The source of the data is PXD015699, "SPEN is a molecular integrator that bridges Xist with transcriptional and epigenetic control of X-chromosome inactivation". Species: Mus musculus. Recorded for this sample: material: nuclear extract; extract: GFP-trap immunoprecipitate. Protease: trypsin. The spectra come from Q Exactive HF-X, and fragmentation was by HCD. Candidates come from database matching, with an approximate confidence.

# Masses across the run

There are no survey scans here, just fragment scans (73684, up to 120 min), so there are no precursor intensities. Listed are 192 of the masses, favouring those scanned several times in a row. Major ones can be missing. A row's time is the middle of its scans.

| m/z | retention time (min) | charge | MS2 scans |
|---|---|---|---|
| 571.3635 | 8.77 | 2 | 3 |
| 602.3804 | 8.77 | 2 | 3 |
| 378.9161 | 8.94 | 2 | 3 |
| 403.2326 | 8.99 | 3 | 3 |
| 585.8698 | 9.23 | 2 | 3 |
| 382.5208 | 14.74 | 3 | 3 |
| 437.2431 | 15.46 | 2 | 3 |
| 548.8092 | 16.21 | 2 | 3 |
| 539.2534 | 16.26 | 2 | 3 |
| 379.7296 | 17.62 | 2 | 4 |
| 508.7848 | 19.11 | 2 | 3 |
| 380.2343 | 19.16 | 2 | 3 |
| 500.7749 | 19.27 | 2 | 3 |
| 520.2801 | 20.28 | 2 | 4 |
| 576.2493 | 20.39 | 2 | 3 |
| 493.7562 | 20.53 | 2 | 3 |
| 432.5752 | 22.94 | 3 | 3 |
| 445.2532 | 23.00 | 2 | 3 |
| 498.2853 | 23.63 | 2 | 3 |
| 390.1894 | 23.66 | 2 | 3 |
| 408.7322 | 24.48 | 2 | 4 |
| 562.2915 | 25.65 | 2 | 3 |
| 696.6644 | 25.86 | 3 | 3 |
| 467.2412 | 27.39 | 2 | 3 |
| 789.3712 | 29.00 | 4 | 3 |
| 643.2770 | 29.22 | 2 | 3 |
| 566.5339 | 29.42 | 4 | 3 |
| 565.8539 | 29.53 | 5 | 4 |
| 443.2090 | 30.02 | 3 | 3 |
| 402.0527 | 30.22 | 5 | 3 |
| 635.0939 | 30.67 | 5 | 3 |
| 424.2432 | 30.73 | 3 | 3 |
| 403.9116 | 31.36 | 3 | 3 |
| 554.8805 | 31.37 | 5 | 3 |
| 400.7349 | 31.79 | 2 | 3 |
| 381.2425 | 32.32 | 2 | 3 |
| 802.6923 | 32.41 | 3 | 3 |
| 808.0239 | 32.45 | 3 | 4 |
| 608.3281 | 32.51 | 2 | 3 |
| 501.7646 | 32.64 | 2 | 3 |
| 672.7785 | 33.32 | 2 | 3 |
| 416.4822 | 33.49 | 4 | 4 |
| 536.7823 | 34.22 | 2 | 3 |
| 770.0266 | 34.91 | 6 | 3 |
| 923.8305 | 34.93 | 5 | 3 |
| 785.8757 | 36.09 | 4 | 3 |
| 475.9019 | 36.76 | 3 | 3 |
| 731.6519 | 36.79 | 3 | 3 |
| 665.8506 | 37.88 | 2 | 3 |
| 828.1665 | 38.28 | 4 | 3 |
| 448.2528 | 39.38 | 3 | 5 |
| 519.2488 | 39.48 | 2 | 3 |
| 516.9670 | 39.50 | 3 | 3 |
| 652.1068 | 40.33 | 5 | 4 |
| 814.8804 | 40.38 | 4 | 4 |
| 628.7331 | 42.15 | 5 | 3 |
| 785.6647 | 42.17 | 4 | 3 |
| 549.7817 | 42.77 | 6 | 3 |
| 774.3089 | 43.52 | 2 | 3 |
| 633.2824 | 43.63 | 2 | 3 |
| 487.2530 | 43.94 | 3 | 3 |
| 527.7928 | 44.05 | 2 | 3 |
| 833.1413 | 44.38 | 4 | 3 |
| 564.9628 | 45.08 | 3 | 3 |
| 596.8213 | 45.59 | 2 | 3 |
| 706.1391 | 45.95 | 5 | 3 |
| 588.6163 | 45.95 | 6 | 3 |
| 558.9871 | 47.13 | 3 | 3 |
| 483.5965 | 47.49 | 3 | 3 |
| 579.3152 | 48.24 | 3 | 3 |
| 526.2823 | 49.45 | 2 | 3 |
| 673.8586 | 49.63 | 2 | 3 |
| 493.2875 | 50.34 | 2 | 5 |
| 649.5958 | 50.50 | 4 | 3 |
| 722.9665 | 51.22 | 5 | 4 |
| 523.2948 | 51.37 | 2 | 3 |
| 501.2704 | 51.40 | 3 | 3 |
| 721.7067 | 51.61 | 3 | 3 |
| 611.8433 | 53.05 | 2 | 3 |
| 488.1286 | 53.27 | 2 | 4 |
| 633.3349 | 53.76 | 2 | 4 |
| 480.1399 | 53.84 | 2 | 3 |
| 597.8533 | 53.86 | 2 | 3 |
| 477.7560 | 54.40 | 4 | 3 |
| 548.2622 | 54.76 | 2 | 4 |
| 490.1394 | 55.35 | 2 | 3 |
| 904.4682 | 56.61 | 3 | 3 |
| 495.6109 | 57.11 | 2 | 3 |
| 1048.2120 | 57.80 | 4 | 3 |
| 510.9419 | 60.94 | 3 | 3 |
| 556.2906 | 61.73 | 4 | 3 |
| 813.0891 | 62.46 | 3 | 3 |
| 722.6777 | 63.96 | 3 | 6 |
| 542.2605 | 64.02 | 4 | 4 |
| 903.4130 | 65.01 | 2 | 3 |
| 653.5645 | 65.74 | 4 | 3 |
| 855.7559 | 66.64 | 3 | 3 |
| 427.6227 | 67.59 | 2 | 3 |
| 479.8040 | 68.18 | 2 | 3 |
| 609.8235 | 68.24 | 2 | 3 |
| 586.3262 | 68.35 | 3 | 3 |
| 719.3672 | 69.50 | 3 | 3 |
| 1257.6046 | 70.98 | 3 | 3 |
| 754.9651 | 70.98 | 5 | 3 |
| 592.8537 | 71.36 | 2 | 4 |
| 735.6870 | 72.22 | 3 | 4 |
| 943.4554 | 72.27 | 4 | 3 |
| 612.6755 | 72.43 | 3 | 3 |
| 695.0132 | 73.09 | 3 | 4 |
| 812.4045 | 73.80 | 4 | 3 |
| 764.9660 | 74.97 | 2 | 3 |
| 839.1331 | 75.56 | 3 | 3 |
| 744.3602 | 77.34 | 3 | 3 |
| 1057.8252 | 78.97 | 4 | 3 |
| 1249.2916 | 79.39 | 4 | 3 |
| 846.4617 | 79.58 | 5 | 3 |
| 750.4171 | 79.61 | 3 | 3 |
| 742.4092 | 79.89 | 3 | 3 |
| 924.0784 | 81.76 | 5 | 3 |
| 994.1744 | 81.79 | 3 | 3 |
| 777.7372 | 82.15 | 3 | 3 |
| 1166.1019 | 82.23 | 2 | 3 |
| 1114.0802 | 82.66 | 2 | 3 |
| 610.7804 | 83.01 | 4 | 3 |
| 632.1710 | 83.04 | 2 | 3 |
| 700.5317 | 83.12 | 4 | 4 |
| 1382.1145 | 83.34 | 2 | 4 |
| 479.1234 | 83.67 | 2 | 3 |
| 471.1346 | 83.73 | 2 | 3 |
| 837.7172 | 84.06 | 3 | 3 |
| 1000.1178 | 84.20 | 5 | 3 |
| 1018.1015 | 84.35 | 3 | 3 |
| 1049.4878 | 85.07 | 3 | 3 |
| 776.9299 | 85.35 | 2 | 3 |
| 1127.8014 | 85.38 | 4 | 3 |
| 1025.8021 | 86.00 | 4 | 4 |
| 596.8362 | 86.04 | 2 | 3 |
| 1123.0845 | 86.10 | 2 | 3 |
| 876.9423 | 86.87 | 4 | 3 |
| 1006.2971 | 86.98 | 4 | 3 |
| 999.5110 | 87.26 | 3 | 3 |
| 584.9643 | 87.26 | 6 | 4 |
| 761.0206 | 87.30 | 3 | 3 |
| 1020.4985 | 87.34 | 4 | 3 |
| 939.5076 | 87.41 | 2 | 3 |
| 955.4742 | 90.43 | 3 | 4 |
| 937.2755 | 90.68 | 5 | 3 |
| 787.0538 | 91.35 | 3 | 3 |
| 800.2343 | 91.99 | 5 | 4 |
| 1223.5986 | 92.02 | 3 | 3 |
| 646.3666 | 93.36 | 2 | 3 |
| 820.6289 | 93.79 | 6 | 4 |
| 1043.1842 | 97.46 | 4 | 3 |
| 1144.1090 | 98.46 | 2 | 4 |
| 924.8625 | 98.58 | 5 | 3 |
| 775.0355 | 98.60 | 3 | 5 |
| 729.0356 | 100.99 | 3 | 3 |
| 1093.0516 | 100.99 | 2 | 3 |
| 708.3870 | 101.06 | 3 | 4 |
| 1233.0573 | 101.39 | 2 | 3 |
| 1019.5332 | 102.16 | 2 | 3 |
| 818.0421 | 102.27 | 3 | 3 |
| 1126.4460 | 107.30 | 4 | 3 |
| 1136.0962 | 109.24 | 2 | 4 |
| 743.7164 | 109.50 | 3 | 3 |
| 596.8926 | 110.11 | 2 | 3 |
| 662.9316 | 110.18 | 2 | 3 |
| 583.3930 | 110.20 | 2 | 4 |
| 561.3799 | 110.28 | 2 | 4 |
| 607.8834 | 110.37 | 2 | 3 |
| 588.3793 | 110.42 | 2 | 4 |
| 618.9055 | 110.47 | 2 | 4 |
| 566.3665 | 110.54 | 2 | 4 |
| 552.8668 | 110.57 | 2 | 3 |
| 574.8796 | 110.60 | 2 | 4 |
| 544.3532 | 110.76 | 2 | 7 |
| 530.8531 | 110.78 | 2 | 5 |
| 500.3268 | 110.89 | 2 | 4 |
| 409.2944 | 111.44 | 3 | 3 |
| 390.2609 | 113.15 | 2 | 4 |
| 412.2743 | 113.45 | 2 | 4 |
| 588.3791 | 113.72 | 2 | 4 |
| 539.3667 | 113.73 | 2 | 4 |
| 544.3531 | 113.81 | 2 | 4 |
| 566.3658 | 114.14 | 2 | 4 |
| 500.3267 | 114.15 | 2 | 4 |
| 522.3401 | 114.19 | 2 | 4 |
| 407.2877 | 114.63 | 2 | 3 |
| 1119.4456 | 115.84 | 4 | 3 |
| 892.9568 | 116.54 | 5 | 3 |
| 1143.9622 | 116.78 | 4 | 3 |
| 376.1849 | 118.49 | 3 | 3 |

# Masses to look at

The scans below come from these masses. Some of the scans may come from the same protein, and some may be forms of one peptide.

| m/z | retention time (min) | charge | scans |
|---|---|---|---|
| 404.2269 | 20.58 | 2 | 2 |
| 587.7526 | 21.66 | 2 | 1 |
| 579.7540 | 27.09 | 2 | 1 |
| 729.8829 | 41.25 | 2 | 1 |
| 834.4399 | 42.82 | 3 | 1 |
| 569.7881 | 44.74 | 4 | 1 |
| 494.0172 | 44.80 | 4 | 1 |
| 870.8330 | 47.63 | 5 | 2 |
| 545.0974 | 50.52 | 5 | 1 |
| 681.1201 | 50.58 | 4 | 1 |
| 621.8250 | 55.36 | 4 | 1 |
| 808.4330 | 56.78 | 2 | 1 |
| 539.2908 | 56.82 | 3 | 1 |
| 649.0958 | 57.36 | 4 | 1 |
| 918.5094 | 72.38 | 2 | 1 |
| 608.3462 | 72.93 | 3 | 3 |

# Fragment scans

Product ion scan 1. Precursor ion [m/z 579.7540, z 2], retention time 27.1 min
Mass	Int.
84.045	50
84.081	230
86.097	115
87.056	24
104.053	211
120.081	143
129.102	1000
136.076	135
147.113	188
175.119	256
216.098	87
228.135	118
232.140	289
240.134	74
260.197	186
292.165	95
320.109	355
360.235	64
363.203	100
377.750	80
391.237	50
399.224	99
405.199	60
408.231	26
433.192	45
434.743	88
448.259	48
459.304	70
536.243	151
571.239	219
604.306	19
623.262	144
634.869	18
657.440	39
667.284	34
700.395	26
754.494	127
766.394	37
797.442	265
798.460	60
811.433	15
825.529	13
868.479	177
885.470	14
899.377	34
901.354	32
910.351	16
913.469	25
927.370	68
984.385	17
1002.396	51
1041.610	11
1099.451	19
What each peak is:
ion	m/z
y2+	232.140
y1+	175.119
p-NH3++	571.239
Imm-M	104.053
b4+	536.243
y5+	623.262
Imm-Y	136.076
b7+	927.370
y8+	1002.396
Imm-E-H2O	84.045
a7+	899.377
b5+	667.284
y7+	901.354
b8+	984.385
b7-NH3+	910.351
Leading candidate: RTYDMMEGR
Certainty: very strong

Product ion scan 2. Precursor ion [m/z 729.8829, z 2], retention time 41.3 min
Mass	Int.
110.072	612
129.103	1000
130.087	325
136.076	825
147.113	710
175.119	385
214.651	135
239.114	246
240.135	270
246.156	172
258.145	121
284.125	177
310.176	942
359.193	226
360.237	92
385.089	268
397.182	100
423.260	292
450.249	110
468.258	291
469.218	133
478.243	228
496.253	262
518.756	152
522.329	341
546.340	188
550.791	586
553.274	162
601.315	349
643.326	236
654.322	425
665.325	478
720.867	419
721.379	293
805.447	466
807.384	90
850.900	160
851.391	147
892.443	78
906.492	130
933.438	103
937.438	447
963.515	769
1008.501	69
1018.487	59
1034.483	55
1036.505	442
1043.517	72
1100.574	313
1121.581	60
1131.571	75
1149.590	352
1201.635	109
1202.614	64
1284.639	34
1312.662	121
What each peak is:
ion	m/z
y1-H2O+	129.103
y2+	310.176
Imm-Y	136.076
y9+	963.515
y1+	147.113
Imm-H	110.072
y10++	550.791
y7+	805.447
b10+	937.438
b11+	1036.505
b7+	654.322
b12+	1149.590
y11++	601.315
y4+	522.329
y1-NH3+	130.087
y10+	1100.574
y3+	423.260
a5+	468.258
b3-H2O+	240.135
b5+	496.253
int(TH)	239.114
b5-H2O+	478.243
b4+	359.193
int(PAD)	284.125
b6+	553.274
b11++	518.756
b10++	469.218
y8+	906.492
b3+	258.145
b13+	1312.662
int(THGT)	397.182
b12-H2O+	1131.571
b11-H2O+	1018.487
Leading candidate: GSITHGTPADVLYK
Certainty: very strong

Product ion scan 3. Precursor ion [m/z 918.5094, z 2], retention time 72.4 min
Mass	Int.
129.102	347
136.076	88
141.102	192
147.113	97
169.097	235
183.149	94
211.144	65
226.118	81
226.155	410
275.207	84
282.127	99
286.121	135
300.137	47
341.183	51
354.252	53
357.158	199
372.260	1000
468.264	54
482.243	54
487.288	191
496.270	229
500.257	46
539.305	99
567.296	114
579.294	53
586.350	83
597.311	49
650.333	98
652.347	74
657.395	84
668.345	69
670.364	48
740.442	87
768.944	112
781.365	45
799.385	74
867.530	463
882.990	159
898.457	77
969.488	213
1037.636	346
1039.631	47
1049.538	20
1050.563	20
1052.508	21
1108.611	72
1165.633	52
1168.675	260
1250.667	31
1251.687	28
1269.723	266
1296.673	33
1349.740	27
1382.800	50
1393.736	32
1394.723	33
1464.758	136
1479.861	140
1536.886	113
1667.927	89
What each peak is:
ion	m/z
y3+	372.260
y8+	867.530
int(PK)	226.155
y1-H2O+	129.102
y10+	1037.636
y12+	1269.723
y11+	1168.675
b2+	169.097
b10+	969.488
b4+	357.158
a2+	141.102
y4+	487.288
y17++	882.990
y14+	1479.861
b15+	1464.758
int(PMG)	286.121
b6+	567.296
y15+	1536.886
y15++	768.944
a6+	539.305
b3-H2O+	282.127
b7-H2O+	650.333
y1+	147.113
int(PL-CO)	183.149
y16+	1667.927
y2+	275.207
y6+	657.395
y5+	586.350
b8+	799.385
b7+	668.345
int(PL)	211.144
y3-H2O+	354.252
int(DPK)	341.183
y13+	1382.800
b3+	300.137
int(PLTMG)	500.257
b13+	1250.667
b14+	1349.740
Leading candidate: APMGPLTMGLPLAVDPKK
Certainty: very strong

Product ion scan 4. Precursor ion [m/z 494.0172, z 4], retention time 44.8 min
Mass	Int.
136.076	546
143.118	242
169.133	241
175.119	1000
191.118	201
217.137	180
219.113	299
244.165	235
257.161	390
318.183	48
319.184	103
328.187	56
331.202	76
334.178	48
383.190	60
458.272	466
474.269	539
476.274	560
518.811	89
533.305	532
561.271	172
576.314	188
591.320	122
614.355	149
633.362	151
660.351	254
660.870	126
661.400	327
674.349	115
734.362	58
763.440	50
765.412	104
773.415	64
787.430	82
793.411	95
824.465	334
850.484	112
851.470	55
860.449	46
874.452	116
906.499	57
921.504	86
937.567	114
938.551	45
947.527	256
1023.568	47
What each peak is:
ion	m/z
y1+	175.119
Imm-Y	136.076
y13+++	474.269
y5+	533.305
y4-H2O+	458.272
y7+	824.465
y6+	661.400
y9++	518.811
y6++	331.202
int(PADV)	383.190
y17-NH3++	906.499
int(DVL)	328.187
Leading candidate: GSITHGTPADVLYKGTISR
Certainty: strong

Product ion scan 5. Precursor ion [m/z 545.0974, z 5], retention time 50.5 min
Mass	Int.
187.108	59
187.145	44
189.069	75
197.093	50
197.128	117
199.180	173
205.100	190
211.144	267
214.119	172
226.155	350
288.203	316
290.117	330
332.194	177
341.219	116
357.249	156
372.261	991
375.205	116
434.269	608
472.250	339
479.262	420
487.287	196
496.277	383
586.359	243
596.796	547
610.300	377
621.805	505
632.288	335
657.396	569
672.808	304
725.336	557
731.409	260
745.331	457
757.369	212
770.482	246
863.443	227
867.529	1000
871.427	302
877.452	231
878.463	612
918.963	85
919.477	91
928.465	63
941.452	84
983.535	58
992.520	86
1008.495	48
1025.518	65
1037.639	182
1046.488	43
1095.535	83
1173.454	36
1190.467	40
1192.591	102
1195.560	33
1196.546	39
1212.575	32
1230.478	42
Against scan 3, the neutral mass is about 885.45 Da heavier. Recurring here: that scan's y3+, y4+, y5+, y6+, y8+ and y10+.
What each peak is:
ion	m/z
y8+	867.529
y3+	372.261
y8++	434.269
y6+	657.396
b12++	621.805
int(PLAVD)	496.277
int(TMG)	290.117
b17++	871.427
y7+	770.482
y5+	586.359
y4+	487.287
y10+	1037.639
b2+	197.128
b18-H2O++	918.963
Leading candidate: VPHSEHAKAPMGPLTMGLPLAVDPKK
Certainty: strong

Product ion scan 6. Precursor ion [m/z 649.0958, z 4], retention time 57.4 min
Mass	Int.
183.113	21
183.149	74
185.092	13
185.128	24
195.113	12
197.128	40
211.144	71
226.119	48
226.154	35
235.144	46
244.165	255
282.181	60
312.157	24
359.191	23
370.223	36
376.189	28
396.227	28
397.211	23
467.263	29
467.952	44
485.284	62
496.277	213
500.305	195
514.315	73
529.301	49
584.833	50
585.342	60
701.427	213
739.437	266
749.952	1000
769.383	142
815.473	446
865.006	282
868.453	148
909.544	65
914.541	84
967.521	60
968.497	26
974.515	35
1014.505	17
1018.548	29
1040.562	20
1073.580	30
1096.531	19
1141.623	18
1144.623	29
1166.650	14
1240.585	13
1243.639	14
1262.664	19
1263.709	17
Relative to scan 5, the neutral mass is about 128.10 Da lighter. Shared peaks include scan 5's b2+. Shifted by that mass, divided by the ion's charge: scan 5's y3+ to 244.165 (y2+ here), y4+ to 359.191 (y3+ here), y6+ to 529.301 (y5+ here), y8+ to 739.437 (y7+ here), y8++ to 370.223 (y7++ here).
What each peak is:
ion	m/z
y7+	739.437
y2+	244.165
b8-H2O+	868.453
y9+	909.544
y5+	529.301
b2+	197.128
y7++	370.223
y2-H2O+	226.154
y3+	359.191
y10+	1040.562
y11+	1141.623
Leading candidate: VPHSEHAKAPMGPLTMGLPLAVDPK
Certainty: strong

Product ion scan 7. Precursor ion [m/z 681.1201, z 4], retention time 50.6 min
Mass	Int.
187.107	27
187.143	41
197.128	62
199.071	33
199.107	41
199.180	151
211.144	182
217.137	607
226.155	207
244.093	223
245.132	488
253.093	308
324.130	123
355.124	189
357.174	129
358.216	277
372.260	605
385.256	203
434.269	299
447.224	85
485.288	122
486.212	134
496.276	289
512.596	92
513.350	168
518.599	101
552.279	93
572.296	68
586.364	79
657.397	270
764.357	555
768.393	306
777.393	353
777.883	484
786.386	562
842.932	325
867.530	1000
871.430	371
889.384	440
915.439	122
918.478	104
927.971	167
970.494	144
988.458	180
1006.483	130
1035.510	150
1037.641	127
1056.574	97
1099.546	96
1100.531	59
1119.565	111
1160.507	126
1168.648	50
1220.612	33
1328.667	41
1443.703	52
The same neutral mass as scan 5, in a different charge state and at about the same time. Recurring here: scan 5's b2+, b17++, y3+, y5+, y6+, y8+, y8++ and y10+.
What each peak is:
ion	m/z
y8+	867.530
y3+	372.260
b17++	871.430
b15++	777.393
b16++	842.932
b15-H2O++	768.393
y8++	434.269
int(PLAVD)	496.276
y6+	657.397
b18++	927.971
y10+	1037.641
b15+++	518.599
b13+++	447.224
y5+	586.364
b2+	197.128
Leading candidate: VPHSEHAKAPMGPLTMGLPLAVDPKK
Certainty: strong
Looks chimeric with: MILIQDGSQNTNVDKPLR [z=3] - b2+ 245.132, b3+ 358.216, y3+ 385.256, y4+ 513.350, y9+ 1056.574

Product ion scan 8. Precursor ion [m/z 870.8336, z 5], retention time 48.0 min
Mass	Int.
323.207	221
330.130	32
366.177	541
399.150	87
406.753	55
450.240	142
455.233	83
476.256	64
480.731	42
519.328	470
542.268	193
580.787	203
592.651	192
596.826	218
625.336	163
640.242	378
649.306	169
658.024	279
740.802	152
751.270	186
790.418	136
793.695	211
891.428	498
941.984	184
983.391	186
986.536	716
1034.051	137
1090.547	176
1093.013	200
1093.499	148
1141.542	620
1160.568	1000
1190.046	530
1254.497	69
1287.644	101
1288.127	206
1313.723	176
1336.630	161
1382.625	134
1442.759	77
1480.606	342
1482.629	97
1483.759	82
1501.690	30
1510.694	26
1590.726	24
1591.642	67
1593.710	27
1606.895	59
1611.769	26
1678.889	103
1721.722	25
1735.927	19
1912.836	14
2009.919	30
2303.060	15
What each peak is:
ion	m/z
b10+	1160.568
b18++	986.536
b3+	366.177
y22++	1190.046
y25+++	891.428
int(PPKPV)	519.328
y6+	640.242
y14+	1480.606
b18+++	658.024
int(PPK)	323.207
y22+++	793.695
b10++	580.787
b5-H2O+	542.268
b16+++	592.651
y9+	983.391
y7-NH3+	751.270
y25++	1336.630
y14++	740.802
b14++	790.418
y14-H3PO4+	1382.625
b15+	1678.889
y25-H3PO4++	1287.644
int(PEGD)	399.150
y5-H3PO4+	455.233
y12+	1254.497
y15-NH3+	1591.642
b8++	480.731
y15-H3PO4+	1510.694
y16+	1721.722
Leading candidate: VHEPPREDTVPPKPVPPVPPPTQHLQPEGDVSQQSGGS(+79.97)PR
Certainty: strong

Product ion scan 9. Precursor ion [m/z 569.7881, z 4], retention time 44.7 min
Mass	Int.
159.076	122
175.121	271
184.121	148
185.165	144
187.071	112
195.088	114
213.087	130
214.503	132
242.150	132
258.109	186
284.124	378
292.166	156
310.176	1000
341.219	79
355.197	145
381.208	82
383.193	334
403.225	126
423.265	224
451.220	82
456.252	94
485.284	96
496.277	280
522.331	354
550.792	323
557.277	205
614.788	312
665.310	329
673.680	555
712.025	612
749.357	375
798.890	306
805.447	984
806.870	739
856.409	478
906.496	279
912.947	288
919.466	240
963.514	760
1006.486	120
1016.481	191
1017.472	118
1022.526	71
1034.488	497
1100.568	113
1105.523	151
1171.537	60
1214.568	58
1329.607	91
Compared with scan 2, the neutral mass is about 817.37 Da heavier. The peaks in common include scan 2's y2+, y3+, y4+, y7+, y8+, y9+, y10+ and y10++.
What each peak is:
ion	m/z
y2+	310.176
y7+	805.447
y9+	963.514
y20+++	712.025
y19+++	673.680
int(PAD)	284.124
y4+	522.331
int(PADV)	383.193
y10++	550.792
int(PADVL)	496.277
y8+	906.496
y3+	423.265
b3+	258.109
y2-H2O+	292.166
y7++	403.225
int(GT)	159.076
int(HG)	195.088
y10+	1100.568
int(AD)	187.071
Leading candidate: AADGPSYRGSITHGTPADVLYK
Certainty: strong

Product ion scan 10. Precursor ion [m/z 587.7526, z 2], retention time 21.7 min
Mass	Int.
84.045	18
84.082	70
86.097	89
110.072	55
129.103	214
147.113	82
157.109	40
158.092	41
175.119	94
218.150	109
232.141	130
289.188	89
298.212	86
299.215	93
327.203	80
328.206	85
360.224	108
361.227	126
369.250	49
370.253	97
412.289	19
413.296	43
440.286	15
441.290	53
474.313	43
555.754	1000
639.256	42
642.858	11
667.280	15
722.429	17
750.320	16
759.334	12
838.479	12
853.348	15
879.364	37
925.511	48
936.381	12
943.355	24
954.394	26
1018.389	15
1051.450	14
Against scan 1, the neutral mass is about 16.00 Da heavier. Shared peaks include that scan's b5+, y1+ and y2+. Shifted by that mass: that scan's b7+ to 943.355, y5+ to 639.256, y8+ to 1018.389.
What each peak is:
ion	m/z
p-CH4SO++	555.754
y2+	232.141
y1+	175.119
y5+	639.256
y1-NH3+	158.092
y1-H2O+	157.109
b7-CH4SO+	879.364
y8-CH4SO+	954.394
b7+	943.355
Imm-E-H2O	84.045
b6-CH4SO+	750.320
y8+	1018.389
b5+	667.280
y7-CH4SO+	853.348
b8-CH4SO+	936.381
Leading candidate: RTYDMM(+15.99)EGR
Certainty: moderate
Close rivals: RTYDM(+15.99)MEGR - very weak
Localization is not certain.

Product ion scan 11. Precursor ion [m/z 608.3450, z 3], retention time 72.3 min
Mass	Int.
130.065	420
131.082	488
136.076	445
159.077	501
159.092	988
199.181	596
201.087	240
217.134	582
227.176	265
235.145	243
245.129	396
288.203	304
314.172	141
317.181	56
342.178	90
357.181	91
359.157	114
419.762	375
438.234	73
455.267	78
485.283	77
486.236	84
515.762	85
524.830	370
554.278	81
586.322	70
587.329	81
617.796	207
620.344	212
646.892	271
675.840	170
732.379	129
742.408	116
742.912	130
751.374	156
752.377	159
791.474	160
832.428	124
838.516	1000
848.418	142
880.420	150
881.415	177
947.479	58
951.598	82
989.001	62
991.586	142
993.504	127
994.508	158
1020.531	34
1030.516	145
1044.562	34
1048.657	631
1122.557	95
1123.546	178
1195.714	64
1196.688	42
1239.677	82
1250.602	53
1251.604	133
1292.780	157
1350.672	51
What each peak is:
ion	m/z
y7+	838.516
Imm-W	159.092
y9+	1048.657
y7++	419.762
y9++	524.830
y11++	646.892
y11+	1292.780
y8+	951.598
int(LPFP)	455.267
y10+	1195.714
Leading candidate: WSSGLPFPIPPREVIK
Certainty: strong

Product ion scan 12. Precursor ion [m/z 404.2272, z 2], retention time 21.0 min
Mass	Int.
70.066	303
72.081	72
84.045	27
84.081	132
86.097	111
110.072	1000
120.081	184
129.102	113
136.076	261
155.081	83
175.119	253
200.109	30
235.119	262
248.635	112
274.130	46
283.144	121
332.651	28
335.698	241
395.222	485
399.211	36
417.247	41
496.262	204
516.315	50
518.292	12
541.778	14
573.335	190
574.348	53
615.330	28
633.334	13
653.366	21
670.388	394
What each peak is:
ion	m/z
Imm-H	110.072
p-H2O++	395.222
y6+	670.388
Imm-P	70.066
b2+	235.119
y1+	175.119
y6++	335.698
y5+	573.335
Imm-L/I	86.097
int(PG)	155.081
Imm-V	72.081
y4+	516.315
b3-H2O+	274.130
y3+	417.247
b6-H2O+	615.330
Imm-E-H2O	84.045
y6-NH3+	653.366
b6+	633.334
Leading candidate: HPGVLER
Certainty: very strong

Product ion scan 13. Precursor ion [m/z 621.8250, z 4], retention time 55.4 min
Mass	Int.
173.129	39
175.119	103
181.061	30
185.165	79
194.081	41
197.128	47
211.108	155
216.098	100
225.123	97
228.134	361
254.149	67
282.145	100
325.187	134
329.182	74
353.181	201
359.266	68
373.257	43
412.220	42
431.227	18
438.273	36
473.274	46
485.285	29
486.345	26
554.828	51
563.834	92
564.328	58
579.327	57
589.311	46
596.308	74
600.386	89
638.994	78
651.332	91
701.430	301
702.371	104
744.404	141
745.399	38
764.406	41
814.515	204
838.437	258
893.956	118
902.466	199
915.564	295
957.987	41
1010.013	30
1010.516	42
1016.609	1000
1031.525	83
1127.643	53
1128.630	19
What each peak is:
ion	m/z
y15++	838.437
b4+	353.181
y16++	902.466
y13++	744.404
a4+	325.187
y16-NH3++	893.956
b3+	282.145
b2+	225.123
int(ISQ)	329.182
a3+	254.149
a2+	197.128
y18++ M+1	1010.516
y17-NH3++	957.987
y18++	1010.013
Leading candidate: (-17.03)-QLGAISQQGMSVQLRVPHSEHAK
Certainty: strong

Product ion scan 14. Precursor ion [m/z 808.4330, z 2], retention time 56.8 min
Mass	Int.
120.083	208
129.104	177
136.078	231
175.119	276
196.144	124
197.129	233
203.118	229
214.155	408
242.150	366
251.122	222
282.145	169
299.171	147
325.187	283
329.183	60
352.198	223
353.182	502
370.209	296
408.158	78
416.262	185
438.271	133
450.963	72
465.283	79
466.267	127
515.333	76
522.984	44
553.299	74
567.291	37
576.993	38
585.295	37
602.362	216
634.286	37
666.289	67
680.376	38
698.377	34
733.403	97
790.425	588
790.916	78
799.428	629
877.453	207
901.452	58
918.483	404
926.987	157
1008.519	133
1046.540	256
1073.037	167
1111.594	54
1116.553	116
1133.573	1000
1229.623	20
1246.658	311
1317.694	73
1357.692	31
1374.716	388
What each peak is:
ion	m/z
y10+	1133.573
p-H2O++	799.428
y7+	790.425
b4-NH3+	353.182
a2+	214.155
y8+	918.483
y13+	1374.716
b2+	242.150
y11+	1246.658
b4+	370.209
y1+	175.119
y9+	1046.540
b4-H2O+	352.198
y5+	602.362
y3+	416.262
b3-NH3+	282.145
b3+	299.171
b5-NH3+	466.267
y10-NH3+	1116.553
y6+	733.403
b5-H2O+	465.283
y4+	515.333
b6-NH3+	553.299
y12+	1317.694
int(ISQ)	329.183
y8-NH3+	901.452
b7-H2O+	680.376
y10++	567.291
b7+	698.377
y13-NH3+	1357.692
y11-NH3+	1229.623
Leading candidate: QLGAISQQGMSVQLR
Certainty: very strong

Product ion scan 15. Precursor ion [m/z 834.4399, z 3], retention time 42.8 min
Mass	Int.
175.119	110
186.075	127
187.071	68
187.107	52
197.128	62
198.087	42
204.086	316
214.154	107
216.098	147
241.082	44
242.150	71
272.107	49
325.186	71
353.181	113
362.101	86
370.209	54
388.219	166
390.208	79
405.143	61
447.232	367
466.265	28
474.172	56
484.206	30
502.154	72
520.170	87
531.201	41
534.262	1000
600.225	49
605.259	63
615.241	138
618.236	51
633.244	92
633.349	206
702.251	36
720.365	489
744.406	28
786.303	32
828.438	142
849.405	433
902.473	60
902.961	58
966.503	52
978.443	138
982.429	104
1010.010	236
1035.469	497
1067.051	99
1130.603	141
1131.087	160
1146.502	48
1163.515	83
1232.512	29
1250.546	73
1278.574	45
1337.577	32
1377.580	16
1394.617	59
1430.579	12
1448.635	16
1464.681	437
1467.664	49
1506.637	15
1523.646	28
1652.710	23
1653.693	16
Against scan 13, this peptide measures about 17.03 Da heavier. The peaks in common include that scan's y13++, y16++ and y18++. Shifted by that mass: scan 13's b2+ to 242.150, b4+ to 370.209.
What each peak is:
ion	m/z
y18++	1010.010
p-H2O+++	828.438
y21++	1130.603
b4-NH3+	353.181
a2+	214.154
b2+	242.150
y16++	902.473
b4+	370.209
y17++	966.503
b5-NH3+	466.265
y13++	744.406
Leading candidate: QLGAISQQGMSVQLRVPHSEHAK
Certainty: strong
Looks chimeric with: GTMDDISQEEGSSQGEESVSGSQR [z=3] - y1+ 175.119, y3+ 390.208, b4+ 405.143, y4+ 447.232, b5+ 520.170, y5+ 534.262, y7+ 720.365, y8+ 849.405, y9+ 978.443, y10+ 1035.469, y14+ 1394.617, y16+ 1652.710

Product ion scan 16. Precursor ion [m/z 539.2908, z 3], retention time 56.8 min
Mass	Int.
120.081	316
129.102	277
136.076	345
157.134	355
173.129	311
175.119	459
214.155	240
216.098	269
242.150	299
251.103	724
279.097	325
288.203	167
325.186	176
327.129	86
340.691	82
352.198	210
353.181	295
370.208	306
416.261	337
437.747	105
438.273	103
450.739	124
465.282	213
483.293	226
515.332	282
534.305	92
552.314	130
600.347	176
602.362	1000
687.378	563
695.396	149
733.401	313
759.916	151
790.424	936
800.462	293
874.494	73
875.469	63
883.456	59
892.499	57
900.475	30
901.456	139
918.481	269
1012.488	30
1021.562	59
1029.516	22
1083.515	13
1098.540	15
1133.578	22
The same neutral mass as scan 14, at another charge and at about the same time. Shared peaks include scan 14's y1+, y3+, y4+, y5+, y6+, y7+, y8+ and y10+.
What each peak is:
ion	m/z
y5+	602.362
y7+	790.424
y1+	175.119
y3+	416.261
y6+	733.401
b4+	370.208
b2+	242.150
b4-NH3+	353.181
y4+	515.332
int(SQ)	216.098
y8+	918.481
a2+	214.155
b5+	483.293
b5-H2O+	465.282
b4-H2O+	352.198
y2+	288.203
y8-NH3+	901.456
b6-H2O+	552.314
y8-H2O++	450.739
b9+	883.456
y8-H2O+	900.475
y10+	1133.578
y9-NH3+	1029.516
b11-H2O+	1083.515
Leading candidate: QLGAISQQGMSVQLR
Certainty: very strong

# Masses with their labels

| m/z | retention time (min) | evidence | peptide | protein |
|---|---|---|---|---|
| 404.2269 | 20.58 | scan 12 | HPGVLER | Ncor2 |
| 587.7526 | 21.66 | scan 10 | RTYDMM(+15.99)EGR (site uncertain) | Ncor2 |
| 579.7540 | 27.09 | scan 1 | RTYDMMEGR | Ncor2 |
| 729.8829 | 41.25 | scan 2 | GSITHGTPADVLYK | Ncor2 |
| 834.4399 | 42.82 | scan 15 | QLGAISQQGMSVQLRVPHSEHAK | Ncor2 |
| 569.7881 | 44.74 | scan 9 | AADGPSYRGSITHGTPADVLYK | Ncor2 |
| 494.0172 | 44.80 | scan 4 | GSITHGTPADVLYKGTISR | Ncor2 |
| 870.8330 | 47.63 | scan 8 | VHEPPREDTVPPKPVPPVPPPTQHLQPEGDVSQQSGGS(+79.97)PR | Ncor2 |
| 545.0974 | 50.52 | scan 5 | VPHSEHAKAPMGPLTMGLPLAVDPKK | Ncor2 |
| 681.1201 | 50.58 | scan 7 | VPHSEHAKAPMGPLTMGLPLAVDPKK | Ncor2 |
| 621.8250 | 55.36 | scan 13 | (-17.03)-QLGAISQQGMSVQLRVPHSEHAK | Ncor2 |
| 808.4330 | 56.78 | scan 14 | QLGAISQQGMSVQLR | Ncor2 |
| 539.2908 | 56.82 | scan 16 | QLGAISQQGMSVQLR | Ncor2 |
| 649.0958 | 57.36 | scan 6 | VPHSEHAKAPMGPLTMGLPLAVDPK | Ncor2 |
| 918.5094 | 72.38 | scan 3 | APMGPLTMGLPLAVDPKK | Ncor2 |
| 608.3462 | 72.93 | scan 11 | WSSGLPFPIPPREVIK | Ncor2 |

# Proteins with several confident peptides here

- Scans 1, 2, 3, 4, 5, 6, 7, 8, 9, 10, 11, 12, 13, 14, 15 and 16: 12 peptides of Nuclear receptor corepressor 2 (Ncor2, Q9WU42). These scans cover residues 979-1018, 1055-1070, 1119-1166, 1188-1214 and 1278-1286 of its 2472 residues.